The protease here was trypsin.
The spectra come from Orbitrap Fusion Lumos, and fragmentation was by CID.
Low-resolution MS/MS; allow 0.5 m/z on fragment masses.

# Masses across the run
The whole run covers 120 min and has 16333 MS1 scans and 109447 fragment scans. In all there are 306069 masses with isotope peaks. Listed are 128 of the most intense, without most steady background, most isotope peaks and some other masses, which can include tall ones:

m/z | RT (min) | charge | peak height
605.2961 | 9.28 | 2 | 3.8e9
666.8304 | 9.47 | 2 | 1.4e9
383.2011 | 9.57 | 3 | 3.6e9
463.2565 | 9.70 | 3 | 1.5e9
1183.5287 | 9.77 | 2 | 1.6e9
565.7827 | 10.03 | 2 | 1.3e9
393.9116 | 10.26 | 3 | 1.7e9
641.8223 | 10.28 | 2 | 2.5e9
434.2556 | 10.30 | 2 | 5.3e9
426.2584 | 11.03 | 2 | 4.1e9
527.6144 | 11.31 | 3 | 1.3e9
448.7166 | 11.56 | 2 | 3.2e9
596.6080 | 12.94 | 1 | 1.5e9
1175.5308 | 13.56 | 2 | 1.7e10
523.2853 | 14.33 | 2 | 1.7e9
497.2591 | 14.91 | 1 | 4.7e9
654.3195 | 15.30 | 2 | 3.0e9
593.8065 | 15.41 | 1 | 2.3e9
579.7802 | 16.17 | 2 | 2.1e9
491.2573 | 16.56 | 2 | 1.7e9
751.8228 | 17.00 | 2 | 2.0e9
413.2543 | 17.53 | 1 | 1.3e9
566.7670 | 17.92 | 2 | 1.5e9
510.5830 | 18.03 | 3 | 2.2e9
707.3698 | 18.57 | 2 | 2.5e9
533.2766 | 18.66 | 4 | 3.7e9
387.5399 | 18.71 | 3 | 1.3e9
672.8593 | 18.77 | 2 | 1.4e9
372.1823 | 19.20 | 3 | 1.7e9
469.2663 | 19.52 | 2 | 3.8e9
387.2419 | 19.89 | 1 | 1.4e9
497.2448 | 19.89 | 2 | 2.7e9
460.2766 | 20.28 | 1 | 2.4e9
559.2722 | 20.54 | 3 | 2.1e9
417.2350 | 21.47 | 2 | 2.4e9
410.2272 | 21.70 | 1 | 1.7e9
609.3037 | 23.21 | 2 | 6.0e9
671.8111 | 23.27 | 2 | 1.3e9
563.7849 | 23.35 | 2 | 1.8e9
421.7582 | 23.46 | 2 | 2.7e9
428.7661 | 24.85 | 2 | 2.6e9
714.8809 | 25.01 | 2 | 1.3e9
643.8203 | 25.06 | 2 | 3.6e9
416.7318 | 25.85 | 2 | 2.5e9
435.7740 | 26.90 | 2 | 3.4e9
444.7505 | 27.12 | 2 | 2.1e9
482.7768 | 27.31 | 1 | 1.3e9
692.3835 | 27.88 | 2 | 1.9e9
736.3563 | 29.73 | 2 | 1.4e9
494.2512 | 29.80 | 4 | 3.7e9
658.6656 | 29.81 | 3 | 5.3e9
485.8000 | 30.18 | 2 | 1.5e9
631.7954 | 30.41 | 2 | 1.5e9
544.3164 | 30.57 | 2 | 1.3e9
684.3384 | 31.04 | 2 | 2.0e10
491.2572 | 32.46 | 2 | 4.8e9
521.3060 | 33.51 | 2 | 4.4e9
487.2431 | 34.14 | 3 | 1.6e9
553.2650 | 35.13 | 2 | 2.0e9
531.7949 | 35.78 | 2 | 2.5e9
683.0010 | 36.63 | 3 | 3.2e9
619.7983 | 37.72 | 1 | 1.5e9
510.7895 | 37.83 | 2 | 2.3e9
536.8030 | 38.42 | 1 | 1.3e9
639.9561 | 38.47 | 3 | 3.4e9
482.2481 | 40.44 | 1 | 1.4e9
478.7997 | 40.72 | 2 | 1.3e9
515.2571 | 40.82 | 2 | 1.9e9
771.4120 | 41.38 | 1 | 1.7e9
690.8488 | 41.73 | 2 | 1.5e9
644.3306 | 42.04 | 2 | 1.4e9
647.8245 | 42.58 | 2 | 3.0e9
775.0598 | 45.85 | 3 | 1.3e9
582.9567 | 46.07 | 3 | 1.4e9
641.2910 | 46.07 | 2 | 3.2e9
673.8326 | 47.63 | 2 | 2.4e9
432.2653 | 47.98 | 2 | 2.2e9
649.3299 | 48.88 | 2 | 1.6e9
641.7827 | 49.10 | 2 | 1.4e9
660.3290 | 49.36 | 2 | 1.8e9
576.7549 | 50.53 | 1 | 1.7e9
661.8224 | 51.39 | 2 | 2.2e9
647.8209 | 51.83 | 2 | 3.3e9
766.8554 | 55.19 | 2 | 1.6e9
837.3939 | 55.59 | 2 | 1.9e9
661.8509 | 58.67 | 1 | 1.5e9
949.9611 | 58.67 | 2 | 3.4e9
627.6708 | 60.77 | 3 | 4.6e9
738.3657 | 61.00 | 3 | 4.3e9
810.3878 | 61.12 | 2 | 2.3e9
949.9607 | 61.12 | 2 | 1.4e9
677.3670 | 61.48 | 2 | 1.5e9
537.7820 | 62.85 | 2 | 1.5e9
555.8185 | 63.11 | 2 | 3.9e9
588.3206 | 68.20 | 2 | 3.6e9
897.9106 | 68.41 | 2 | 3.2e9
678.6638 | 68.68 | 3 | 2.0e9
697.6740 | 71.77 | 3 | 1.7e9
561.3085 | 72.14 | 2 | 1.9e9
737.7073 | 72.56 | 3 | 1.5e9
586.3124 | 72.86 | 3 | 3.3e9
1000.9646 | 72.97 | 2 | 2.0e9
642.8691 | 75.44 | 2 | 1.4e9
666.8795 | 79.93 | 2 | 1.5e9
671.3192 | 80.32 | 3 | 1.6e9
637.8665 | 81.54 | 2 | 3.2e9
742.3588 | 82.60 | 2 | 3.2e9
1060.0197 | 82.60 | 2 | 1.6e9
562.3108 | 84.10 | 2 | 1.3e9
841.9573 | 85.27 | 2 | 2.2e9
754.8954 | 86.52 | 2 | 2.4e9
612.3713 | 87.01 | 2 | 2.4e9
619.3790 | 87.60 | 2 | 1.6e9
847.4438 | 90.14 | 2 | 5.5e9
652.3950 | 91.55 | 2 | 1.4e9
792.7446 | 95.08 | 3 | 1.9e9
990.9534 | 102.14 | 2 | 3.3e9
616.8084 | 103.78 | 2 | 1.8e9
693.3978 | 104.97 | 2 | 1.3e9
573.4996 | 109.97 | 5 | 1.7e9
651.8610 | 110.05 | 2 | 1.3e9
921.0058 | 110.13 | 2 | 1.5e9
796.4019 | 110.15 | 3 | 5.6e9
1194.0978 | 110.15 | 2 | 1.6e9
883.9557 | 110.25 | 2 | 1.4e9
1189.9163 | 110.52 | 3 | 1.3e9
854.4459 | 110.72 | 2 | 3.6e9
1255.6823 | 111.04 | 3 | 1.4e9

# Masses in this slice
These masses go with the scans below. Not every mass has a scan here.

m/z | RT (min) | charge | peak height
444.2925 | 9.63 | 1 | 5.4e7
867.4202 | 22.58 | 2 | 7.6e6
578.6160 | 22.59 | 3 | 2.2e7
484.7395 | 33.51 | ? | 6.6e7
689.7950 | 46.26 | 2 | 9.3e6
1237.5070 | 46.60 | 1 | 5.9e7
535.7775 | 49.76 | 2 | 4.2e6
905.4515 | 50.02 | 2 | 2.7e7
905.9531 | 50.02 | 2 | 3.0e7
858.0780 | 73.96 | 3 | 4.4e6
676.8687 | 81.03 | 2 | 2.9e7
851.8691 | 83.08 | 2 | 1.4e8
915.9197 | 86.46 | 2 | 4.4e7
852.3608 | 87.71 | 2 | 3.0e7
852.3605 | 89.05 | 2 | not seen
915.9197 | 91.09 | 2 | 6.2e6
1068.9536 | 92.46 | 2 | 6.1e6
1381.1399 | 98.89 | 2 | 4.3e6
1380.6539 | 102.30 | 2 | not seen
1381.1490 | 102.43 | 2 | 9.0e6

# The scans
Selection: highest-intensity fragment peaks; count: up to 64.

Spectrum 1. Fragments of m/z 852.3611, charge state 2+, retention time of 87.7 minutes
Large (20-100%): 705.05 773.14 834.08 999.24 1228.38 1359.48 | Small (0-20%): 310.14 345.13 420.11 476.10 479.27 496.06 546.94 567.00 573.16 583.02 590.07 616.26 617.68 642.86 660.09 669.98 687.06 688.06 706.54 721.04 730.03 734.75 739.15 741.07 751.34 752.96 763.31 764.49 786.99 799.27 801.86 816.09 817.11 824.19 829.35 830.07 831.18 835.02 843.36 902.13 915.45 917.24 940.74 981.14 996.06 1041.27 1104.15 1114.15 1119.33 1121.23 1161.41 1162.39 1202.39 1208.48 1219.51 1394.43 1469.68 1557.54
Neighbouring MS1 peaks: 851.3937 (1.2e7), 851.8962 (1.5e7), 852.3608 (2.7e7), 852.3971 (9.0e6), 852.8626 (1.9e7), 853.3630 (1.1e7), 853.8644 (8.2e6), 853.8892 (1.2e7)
Likeliest peptide: TGWMNDPN[Deamidated]GFSWYK - fairly confident
Fragment ions: 310.14 is y(2); 345.13 is b(3); 476.10 is b(4); 496.06 is y(3); 573.16 is b(5)-NH3; 583.02 is y(4); 590.07 is b(5); 687.06 is b(6)-H2O; 688.06 is b(6)-NH3; 705.05 is b(6); 730.03 is y(5); 773.14 is y(12)++; 786.99 is y(6); 843.36 is parent-H2O++; 902.13 is y(7); 917.24 is b(8); 981.14 is y(8)-H2O; 999.24 is y(8); 1104.15 is b(10)-NH3; 1114.15 is y(9); 1121.23 is b(10); 1208.48 is b(11); 1228.38 is y(10); 1359.48 is y(11); 1394.43 is b(12); 1557.54 is b(13)

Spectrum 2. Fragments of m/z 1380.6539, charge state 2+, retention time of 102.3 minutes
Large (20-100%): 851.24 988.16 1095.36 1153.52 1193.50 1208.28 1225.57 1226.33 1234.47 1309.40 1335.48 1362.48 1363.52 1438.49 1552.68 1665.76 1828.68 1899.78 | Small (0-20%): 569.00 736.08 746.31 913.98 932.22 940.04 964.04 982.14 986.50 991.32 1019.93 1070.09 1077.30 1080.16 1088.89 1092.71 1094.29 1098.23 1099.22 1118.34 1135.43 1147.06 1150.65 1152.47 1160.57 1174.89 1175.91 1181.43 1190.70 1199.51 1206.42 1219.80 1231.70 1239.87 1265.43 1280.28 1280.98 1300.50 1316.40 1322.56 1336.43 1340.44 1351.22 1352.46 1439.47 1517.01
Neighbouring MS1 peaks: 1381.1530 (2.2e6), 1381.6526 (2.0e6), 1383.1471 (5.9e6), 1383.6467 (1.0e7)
Likeliest peptide: EYPEGAVDAYINGTSTQIDYTDPIK - confident
Fragment ions: 736.08 is y(6); 746.31 is b(7); 851.24 is y(7); 932.22 is b(9); 1077.30 is b(10)-H2O; 1095.36 is b(10); 1193.50 is y(10); 1208.28 is b(11); 1234.47 is y(23)++; 1280.28 is y(11); 1322.56 is b(12); 1362.48 is b(13)-NH3; 1363.52 is b(13)-NH3 iso1; 1438.49 is y(13); 1439.47 is y(13) iso1; 1552.68 is y(14); 1665.76 is y(15); 1828.68 is y(16); 1899.78 is y(17)

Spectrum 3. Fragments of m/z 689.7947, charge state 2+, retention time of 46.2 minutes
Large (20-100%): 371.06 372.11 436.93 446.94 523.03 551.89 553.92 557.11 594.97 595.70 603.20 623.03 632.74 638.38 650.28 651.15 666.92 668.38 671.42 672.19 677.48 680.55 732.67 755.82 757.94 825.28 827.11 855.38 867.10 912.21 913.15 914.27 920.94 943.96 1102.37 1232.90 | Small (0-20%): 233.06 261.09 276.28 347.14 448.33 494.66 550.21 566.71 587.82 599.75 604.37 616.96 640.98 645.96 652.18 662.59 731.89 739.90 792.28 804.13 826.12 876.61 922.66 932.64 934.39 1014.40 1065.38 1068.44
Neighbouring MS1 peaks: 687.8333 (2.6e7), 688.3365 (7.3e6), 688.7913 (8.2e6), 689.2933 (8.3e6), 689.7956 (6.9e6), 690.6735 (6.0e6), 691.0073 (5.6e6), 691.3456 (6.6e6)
Likeliest peptide: EFGMSSDEFATR selected as M+2 - tentative
Fragment ions: 347.14 is y(3); 436.93 is a(4); 446.94 is b(4)-H2O; 551.89 is b(5); 623.03 is y(5); 680.55 is parent-NH3++; 825.28 is y(7); 826.12 is y(7) iso1; 912.21 is y(8)

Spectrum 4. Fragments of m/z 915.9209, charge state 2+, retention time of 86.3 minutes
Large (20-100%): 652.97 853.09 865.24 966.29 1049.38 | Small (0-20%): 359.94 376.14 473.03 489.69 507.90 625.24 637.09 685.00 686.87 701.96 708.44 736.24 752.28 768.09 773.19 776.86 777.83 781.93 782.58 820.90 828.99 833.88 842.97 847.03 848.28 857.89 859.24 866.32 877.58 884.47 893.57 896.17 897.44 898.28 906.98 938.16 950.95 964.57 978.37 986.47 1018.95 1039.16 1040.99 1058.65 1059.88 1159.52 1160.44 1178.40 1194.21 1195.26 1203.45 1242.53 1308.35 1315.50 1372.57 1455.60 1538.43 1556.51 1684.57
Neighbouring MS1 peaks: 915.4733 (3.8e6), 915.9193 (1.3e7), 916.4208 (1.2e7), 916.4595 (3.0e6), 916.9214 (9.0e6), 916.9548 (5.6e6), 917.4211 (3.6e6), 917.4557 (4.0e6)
Likeliest peptide: C[Nethylmaleimide]MVGHEALPMNFTQK - confident
Fragment ions: 359.94 is b(2); 376.14 is y(3); 489.69 is y(8)++; 637.09 is y(5); 652.97 is b(5); 686.87 is y(12)++; 736.24 is y(13)++; 768.09 is y(6); 781.93 is b(6); 853.09 is b(7); 865.24 is y(7); 866.32 is y(7) iso1; 906.98 is parent-H2O++; 966.29 is b(8); 978.37 is y(8); 1049.38 is y(9); 1160.44 is y(10)-H2O; 1178.40 is y(10); 1194.21 is b(10); 1195.26 is b(10) iso1; 1308.35 is b(11); 1315.50 is y(11); 1372.57 is y(12); 1455.60 is b(12); 1538.43 is b(13)-H2O; 1556.51 is b(13); 1684.57 is b(14)

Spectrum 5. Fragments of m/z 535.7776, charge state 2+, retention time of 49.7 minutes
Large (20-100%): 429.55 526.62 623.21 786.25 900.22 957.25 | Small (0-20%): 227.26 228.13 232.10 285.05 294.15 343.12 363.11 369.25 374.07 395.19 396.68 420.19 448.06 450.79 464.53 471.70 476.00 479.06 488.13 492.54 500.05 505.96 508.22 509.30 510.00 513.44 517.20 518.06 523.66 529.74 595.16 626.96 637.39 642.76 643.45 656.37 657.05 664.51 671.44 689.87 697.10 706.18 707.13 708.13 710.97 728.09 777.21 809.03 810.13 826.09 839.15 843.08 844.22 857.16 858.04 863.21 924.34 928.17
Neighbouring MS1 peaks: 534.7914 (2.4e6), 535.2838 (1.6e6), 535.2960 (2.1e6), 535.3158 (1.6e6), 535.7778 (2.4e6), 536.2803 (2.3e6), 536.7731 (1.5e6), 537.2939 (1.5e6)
Likeliest peptide: AAAAYFIMGR - confident
Fragment ions: 232.10 is y(2); 285.05 is b(4); 363.11 is y(3); 429.55 is y(7)++; 448.06 is b(5); 464.53 is y(8)++; 476.00 is y(4); 500.05 is y(9)++; 526.62 is parent-H2O++; 595.16 is b(6); 623.21 is y(5); 786.25 is y(6); 857.16 is y(7)

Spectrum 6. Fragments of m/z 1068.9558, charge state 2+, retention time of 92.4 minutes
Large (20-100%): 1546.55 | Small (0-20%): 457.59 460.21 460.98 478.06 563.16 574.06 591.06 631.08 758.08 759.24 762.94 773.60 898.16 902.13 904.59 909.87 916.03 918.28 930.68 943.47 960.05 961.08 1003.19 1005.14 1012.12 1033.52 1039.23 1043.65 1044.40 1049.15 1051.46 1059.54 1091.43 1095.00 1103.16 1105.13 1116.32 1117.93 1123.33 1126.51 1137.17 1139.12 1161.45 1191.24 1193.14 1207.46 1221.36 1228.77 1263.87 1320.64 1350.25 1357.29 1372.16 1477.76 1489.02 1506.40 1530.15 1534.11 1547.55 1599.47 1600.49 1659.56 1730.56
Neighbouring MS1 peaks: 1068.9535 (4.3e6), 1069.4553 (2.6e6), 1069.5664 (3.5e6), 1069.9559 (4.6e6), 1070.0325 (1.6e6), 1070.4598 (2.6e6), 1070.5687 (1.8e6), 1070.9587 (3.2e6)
Likeliest peptide: NYEAIPC[Nethylmaleimide]SEDMQPLMDR - confident
Fragment ions: 478.06 is b(4); 563.16 is a(5); 574.06 is b(5)-NH3; 591.06 is b(5); 631.08 is y(5); 759.24 is y(6); 898.16 is b(7)-H2O; 1003.19 is b(8); 1116.32 is y(9)-H2O; 1221.36 is y(10); 1506.40 is b(12); 1546.55 is y(12); 1547.55 is y(12) iso1; 1659.56 is y(13); 1730.56 is y(14)

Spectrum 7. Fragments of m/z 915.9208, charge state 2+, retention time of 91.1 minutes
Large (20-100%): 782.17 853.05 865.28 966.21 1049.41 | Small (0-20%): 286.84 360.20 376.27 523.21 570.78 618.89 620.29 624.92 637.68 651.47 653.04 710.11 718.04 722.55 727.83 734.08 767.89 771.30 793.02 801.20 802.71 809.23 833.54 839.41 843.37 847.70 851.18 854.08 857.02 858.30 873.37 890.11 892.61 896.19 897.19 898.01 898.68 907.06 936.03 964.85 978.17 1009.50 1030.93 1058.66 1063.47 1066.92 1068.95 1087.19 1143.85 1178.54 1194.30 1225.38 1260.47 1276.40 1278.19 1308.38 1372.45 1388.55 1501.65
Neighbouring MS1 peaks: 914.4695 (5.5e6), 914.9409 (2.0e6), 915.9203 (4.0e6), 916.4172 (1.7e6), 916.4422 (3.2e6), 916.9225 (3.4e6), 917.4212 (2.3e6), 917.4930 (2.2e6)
The same precursor as scan 4, but 5 min later. The peaks in common include scan 4's b(8), b(10), b(11), y(7), y(8), y(9), y(10) and y(12).
Likeliest peptide: C[Nethylmaleimide]MVGHEALPMNFTQK - confident
Fragment ions: 523.21 is y(4); 620.29 is y(5)-NH3; 653.04 is b(5); 782.17 is b(6); 853.05 is b(7); 854.08 is b(7) iso1; 865.28 is y(7); 966.21 is b(8); 978.17 is y(8); 1049.41 is y(9); 1063.47 is b(9); 1178.54 is y(10); 1194.30 is b(10); 1308.38 is b(11); 1372.45 is y(12)

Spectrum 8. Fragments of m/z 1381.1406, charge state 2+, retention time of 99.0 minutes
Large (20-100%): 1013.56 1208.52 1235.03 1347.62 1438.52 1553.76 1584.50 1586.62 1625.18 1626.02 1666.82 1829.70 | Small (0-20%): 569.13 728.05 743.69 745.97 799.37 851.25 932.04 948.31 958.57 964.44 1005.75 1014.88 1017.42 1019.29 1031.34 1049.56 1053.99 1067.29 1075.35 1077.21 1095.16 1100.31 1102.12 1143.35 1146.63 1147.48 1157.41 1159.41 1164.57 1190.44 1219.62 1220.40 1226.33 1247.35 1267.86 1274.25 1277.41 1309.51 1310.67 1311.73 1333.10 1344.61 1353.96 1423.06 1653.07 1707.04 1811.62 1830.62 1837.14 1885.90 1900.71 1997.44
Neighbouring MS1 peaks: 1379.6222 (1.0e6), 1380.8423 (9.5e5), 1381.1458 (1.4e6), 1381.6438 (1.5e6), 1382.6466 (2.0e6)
Compared with scan 2, this peptide measures about 0.97 Da heavier. Recurring here: that scan's b(7), b(9), b(10), b(11), y(7) and y(13).
Likeliest peptide: EYPEGAVDAYIN[Deamidated]GTSTQIDYTDPIK - fairly confident
Fragment ions: 728.05 is b(7)-H2O; 745.97 is b(7); 851.25 is y(7); 932.04 is b(9); 964.44 is y(8); 1067.29 is a(10); 1075.35 is y(9)-NH3; 1077.21 is b(10)-H2O; 1095.16 is b(10); 1190.44 is b(11)-H2O; 1208.52 is b(11); 1235.03 is y(23)++; 1438.52 is y(13); 1553.76 is y(14); 1666.82 is y(15); 1811.62 is y(16)-H2O; 1829.70 is y(16); 1830.62 is y(16) iso1; 1900.71 is y(17)

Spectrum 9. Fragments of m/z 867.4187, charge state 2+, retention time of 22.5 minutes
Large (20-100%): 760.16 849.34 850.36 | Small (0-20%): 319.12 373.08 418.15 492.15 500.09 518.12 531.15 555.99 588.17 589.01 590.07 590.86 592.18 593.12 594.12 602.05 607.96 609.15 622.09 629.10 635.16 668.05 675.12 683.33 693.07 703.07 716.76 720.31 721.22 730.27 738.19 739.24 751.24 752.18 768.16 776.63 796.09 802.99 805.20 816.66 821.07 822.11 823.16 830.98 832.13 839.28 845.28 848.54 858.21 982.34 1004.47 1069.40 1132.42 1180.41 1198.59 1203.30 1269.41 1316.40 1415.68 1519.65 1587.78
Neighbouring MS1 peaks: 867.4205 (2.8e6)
Likeliest peptide: TISYAESHDQALVGDK - confident
Fragment ions: 319.12 is y(3); 418.15 is y(4); 518.12 is b(5)-H2O; 531.15 is y(5); 716.76 is y(13)++; 730.27 is y(7); 760.16 is y(14)++; 845.28 is y(8); 982.34 is y(9); 1004.47 is b(9); 1069.40 is y(10); 1132.42 is b(10); 1180.41 is y(11)-H2O; 1198.59 is y(11); 1203.30 is b(11); 1269.41 is y(12); 1316.40 is b(12); 1415.68 is b(13); 1519.65 is y(14); 1587.78 is b(15)

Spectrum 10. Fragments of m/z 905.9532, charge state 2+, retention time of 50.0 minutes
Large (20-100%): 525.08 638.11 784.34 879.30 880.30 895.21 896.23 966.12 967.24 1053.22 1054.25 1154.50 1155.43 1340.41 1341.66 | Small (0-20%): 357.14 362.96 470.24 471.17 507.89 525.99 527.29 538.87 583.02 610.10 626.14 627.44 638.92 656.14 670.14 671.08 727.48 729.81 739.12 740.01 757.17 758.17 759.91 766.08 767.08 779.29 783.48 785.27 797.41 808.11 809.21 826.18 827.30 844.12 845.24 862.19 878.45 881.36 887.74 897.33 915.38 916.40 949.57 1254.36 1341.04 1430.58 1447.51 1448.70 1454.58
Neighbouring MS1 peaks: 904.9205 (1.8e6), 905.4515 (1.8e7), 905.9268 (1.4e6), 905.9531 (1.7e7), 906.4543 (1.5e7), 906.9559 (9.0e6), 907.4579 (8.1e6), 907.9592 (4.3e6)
Likeliest peptide: DQIISVTSAPQSGYSTR selected as M+1 - fairly confident or DQIISVTSAPQ[Deamidated]SGYSTR - doubtful
The 1 Da shift has two readings: isotope or deamidation.
Fragment ions, taking the likeliest candidate: 357.14 is b(3); 362.96 is y(3); 470.24 is b(4); 527.29 is y(10)++; 583.02 is y(5); 627.44 is y(12)++; 638.11 is b(6)-H2O; 656.14 is b(6); 670.14 is y(6); 727.48 is y(14)++; 739.12 is b(7)-H2O; 757.17 is b(7); 758.17 is b(7) iso1; 826.18 is b(8)-H2O; 844.12 is b(8); 895.21 is y(8); 896.23 is parent-H2O++; 915.38 is b(9); 966.12 is y(9); 1053.22 is y(10); 1154.50 is y(11); 1340.41 is y(13); 1430.58 is b(14)-NH3; 1447.51 is b(14)

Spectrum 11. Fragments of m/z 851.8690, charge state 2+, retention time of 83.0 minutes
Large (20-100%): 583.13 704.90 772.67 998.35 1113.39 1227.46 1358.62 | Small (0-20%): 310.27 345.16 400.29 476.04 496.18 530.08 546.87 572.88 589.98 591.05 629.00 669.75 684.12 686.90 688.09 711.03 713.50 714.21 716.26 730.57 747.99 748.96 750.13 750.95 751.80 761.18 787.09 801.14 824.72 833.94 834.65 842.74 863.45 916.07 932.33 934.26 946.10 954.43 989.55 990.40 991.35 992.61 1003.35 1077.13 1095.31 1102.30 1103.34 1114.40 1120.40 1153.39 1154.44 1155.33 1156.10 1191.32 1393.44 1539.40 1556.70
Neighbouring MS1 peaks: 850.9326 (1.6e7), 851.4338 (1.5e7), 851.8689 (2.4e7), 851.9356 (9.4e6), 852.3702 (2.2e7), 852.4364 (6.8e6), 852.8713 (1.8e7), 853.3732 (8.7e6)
Compared with scan 1, the neutral mass is about 0.98 Da lighter. The peaks in common include that scan's b(4), b(5), b(6), y(2), y(3), y(4), y(6) and y(12)++.
Likeliest peptide: TGWMNDPNGFSWYK - confident
Fragment ions: 310.27 is y(2); 345.16 is b(3); 476.04 is b(4); 496.18 is y(3); 583.13 is y(4); 589.98 is b(5); 688.09 is b(6)-NH3; 704.90 is b(6); 772.67 is y(12)++; 787.09 is y(6); 801.14 is y(13)++; 842.74 is parent-H2O++; 916.07 is b(8); 998.35 is y(8); 1095.31 is y(9)-H2O; 1102.30 is b(10)-H2O; 1103.34 is b(10)-NH3; 1113.39 is y(9); 1114.40 is y(9) iso1; 1120.40 is b(10); 1227.46 is y(10); 1358.62 is y(11); 1393.44 is b(12); 1539.40 is b(13)-NH3; 1556.70 is b(13)

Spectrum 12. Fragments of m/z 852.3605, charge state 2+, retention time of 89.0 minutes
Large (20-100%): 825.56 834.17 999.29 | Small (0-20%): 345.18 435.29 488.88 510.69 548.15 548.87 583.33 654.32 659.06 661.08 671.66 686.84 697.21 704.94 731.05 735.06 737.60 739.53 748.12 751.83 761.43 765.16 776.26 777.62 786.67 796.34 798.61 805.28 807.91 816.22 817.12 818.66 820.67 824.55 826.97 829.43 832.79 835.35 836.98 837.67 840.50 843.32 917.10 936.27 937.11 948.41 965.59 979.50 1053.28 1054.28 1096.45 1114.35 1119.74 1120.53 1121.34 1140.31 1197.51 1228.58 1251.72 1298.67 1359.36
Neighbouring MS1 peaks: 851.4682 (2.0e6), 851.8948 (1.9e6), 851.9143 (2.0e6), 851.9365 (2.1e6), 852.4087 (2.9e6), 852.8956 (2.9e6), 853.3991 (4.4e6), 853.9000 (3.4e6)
Same precursor as scan 1. The peaks in common include scan 1's b(3), b(6), b(8), b(10), y(4), y(8), y(9) and y(11).
Likeliest peptide: TGWMNDPN[Deamidated]GFSWYK - leaning
Fragment ions: 345.18 is b(3); 583.33 is y(4); 704.94 is b(6); 843.32 is parent-H2O++; 917.10 is b(8); 999.29 is y(8); 1096.45 is y(9)-H2O; 1114.35 is y(9); 1121.34 is b(10); 1359.36 is y(11)

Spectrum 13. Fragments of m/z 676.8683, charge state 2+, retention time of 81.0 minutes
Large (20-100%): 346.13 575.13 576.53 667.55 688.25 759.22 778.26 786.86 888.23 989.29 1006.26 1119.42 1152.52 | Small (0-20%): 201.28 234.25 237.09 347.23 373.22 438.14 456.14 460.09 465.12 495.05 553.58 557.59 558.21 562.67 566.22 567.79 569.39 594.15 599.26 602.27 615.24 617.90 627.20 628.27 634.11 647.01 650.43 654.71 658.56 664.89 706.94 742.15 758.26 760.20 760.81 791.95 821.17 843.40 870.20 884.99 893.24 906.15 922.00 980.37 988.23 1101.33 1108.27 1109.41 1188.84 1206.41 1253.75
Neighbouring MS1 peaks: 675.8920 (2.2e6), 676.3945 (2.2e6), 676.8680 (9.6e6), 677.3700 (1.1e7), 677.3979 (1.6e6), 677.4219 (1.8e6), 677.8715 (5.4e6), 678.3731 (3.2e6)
Likeliest peptide: VTYTEAIDILSK - confident
Fragment ions: 346.13 is b(3)-H2O; 460.09 is y(4); 465.12 is b(4); 495.05 is y(9)++; 558.21 is y(5)-NH3; 566.22 is a(5); 567.79 is y(10)-H2O++; 575.13 is y(5); 576.53 is y(10)++; 594.15 is b(5); 627.20 is y(11)++; 647.01 is b(6)-H2O; 667.55 is parent-H2O++; 688.25 is y(6); 742.15 is y(7)-NH3; 759.22 is y(7); 778.26 is b(7); 870.20 is y(8)-H2O; 888.23 is y(8); 893.24 is b(8); 988.23 is b(9)-H2O; 989.29 is y(9); 1006.26 is b(9); 1101.33 is b(10)-H2O; 1119.42 is b(10); 1152.52 is y(10); 1206.41 is b(11)

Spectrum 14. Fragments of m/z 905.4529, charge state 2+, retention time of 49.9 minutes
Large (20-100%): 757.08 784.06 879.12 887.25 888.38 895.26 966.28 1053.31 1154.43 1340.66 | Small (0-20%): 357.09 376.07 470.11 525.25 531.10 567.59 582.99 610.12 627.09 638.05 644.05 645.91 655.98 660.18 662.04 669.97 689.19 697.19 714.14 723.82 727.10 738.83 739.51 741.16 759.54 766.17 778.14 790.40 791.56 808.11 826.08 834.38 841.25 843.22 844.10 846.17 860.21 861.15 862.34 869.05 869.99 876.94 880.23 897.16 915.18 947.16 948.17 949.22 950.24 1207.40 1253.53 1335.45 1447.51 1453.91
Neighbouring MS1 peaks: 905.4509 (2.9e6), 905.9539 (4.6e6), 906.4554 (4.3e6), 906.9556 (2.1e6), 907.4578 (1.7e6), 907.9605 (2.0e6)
Likeliest peptide: DQIISVTSAPQSGYSTR - confident
Fragment ions: 357.09 is b(3); 470.11 is b(4); 582.99 is y(5); 727.10 is y(14)++; 895.26 is y(8); 915.18 is b(9); 966.28 is y(9); 1053.31 is y(10); 1154.43 is y(11); 1253.53 is y(12); 1340.66 is y(13); 1447.51 is b(14)

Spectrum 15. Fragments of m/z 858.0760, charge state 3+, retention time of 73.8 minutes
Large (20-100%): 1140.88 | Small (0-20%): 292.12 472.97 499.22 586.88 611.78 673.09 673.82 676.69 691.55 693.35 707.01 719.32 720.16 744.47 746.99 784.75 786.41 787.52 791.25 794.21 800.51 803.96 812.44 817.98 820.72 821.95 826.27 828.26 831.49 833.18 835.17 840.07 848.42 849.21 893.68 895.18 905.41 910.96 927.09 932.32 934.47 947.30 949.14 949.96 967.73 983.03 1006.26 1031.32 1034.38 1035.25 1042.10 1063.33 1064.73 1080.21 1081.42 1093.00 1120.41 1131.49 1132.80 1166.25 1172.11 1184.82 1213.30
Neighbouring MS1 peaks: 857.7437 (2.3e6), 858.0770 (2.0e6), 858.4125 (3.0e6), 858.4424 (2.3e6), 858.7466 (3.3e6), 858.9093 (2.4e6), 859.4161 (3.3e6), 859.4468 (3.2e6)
Likeliest peptide: YKPDFTPHADC[Nethylmaleimide]GDNVIIINADK selected as M+1 - tentative or YKPDFTPHADC[Nethylmaleimide]GDNVIIIN[Deamidated]ADK - doubtful
The 1 Da shift has two readings: isotope or deamidation.
Fragment ions, taking the likeliest candidate: 292.12 is b(2); 786.41 is y(7); 787.52 is y(7) iso1; 949.96 is b(16)++; 1131.49 is y(20)-H2O++; 1140.88 is y(20)++

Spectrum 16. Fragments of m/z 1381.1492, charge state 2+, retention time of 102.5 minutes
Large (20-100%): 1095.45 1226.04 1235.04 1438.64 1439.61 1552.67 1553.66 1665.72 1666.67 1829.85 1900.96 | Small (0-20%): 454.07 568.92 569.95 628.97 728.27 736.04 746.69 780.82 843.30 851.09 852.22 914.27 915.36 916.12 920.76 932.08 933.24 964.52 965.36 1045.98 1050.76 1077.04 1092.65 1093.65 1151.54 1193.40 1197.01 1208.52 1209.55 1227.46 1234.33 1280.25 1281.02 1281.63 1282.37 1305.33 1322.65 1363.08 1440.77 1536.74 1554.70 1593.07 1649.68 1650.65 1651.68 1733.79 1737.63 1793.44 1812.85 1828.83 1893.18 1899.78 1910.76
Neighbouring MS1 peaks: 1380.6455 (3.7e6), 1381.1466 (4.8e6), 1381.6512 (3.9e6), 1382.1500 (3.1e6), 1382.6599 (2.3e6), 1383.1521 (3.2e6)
Likeliest peptide: EYPEGAVDAYIN[Deamidated]GTSTQIDYTDPIK - tentative or EYPEGAVDAYINGTSTQ[Deamidated]IDYTDPIK - doubtful or EYPEGAVDAYINGTSTQIDYTDPIK selected as M+1 - doubtful
The 1 Da shift has two readings: isotope or deamidation.
Fragment ions, taking the likeliest candidate: 728.27 is b(7)-H2O; 843.30 is b(8)-H2O; 851.09 is y(7); 852.22 is y(7) iso1; 914.27 is b(9)-H2O; 915.36 is b(9)-H2O iso1; 964.52 is y(8); 965.36 is y(8) iso1; 1092.65 is y(9); 1093.65 is y(20)++; 1095.45 is b(10); 1193.40 is y(10); 1208.52 is b(11); 1209.55 is b(11) iso1; 1226.04 is y(23)-H2O++; 1235.04 is y(23)++; 1438.64 is y(13); 1536.74 is y(14)-NH3; 1553.66 is y(14); 1554.70 is y(14) iso1; 1649.68 is y(15)-NH3; 1650.65 is y(15)-NH3 iso1; 1651.68 is b(16)-H2O; 1666.67 is y(15); 1812.85 is y(16)-NH3; 1829.85 is y(16); 1900.96 is y(17); 1910.76 is b(18)

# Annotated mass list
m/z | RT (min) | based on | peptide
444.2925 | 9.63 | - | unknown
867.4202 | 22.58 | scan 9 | TISYAESHDQALVGDK
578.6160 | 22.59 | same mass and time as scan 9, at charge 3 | TISYAESHDQALVGDK
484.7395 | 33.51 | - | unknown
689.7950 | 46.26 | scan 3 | EFGMSSDEFATR selected as M+2 (uncertain)
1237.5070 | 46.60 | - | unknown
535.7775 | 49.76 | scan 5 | AAAAYFIMGR
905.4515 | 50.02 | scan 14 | DQIISVTSAPQSGYSTR
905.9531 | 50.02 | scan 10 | DQIISVTSAPQSGYSTR selected as M+1
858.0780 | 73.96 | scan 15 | YKPDFTPHADC[Nethylmaleimide]GDNVIIINADK selected as M+1 (uncertain)
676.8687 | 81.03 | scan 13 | VTYTEAIDILSK
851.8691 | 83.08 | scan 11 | TGWMNDPNGFSWYK
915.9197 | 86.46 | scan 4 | C[Nethylmaleimide]MVGHEALPMNFTQK
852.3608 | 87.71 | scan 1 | TGWMNDPN[Deamidated]GFSWYK
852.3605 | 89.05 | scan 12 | TGWMNDPN[Deamidated]GFSWYK (uncertain)
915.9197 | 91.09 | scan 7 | C[Nethylmaleimide]MVGHEALPMNFTQK
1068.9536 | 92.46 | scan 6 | NYEAIPC[Nethylmaleimide]SEDMQPLMDR
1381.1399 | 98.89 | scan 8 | EYPEGAVDAYIN[Deamidated]GTSTQIDYTDPIK
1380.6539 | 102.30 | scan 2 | EYPEGAVDAYINGTSTQIDYTDPIK
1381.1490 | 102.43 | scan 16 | EYPEGAVDAYIN[Deamidated]GTSTQIDYTDPIK (uncertain)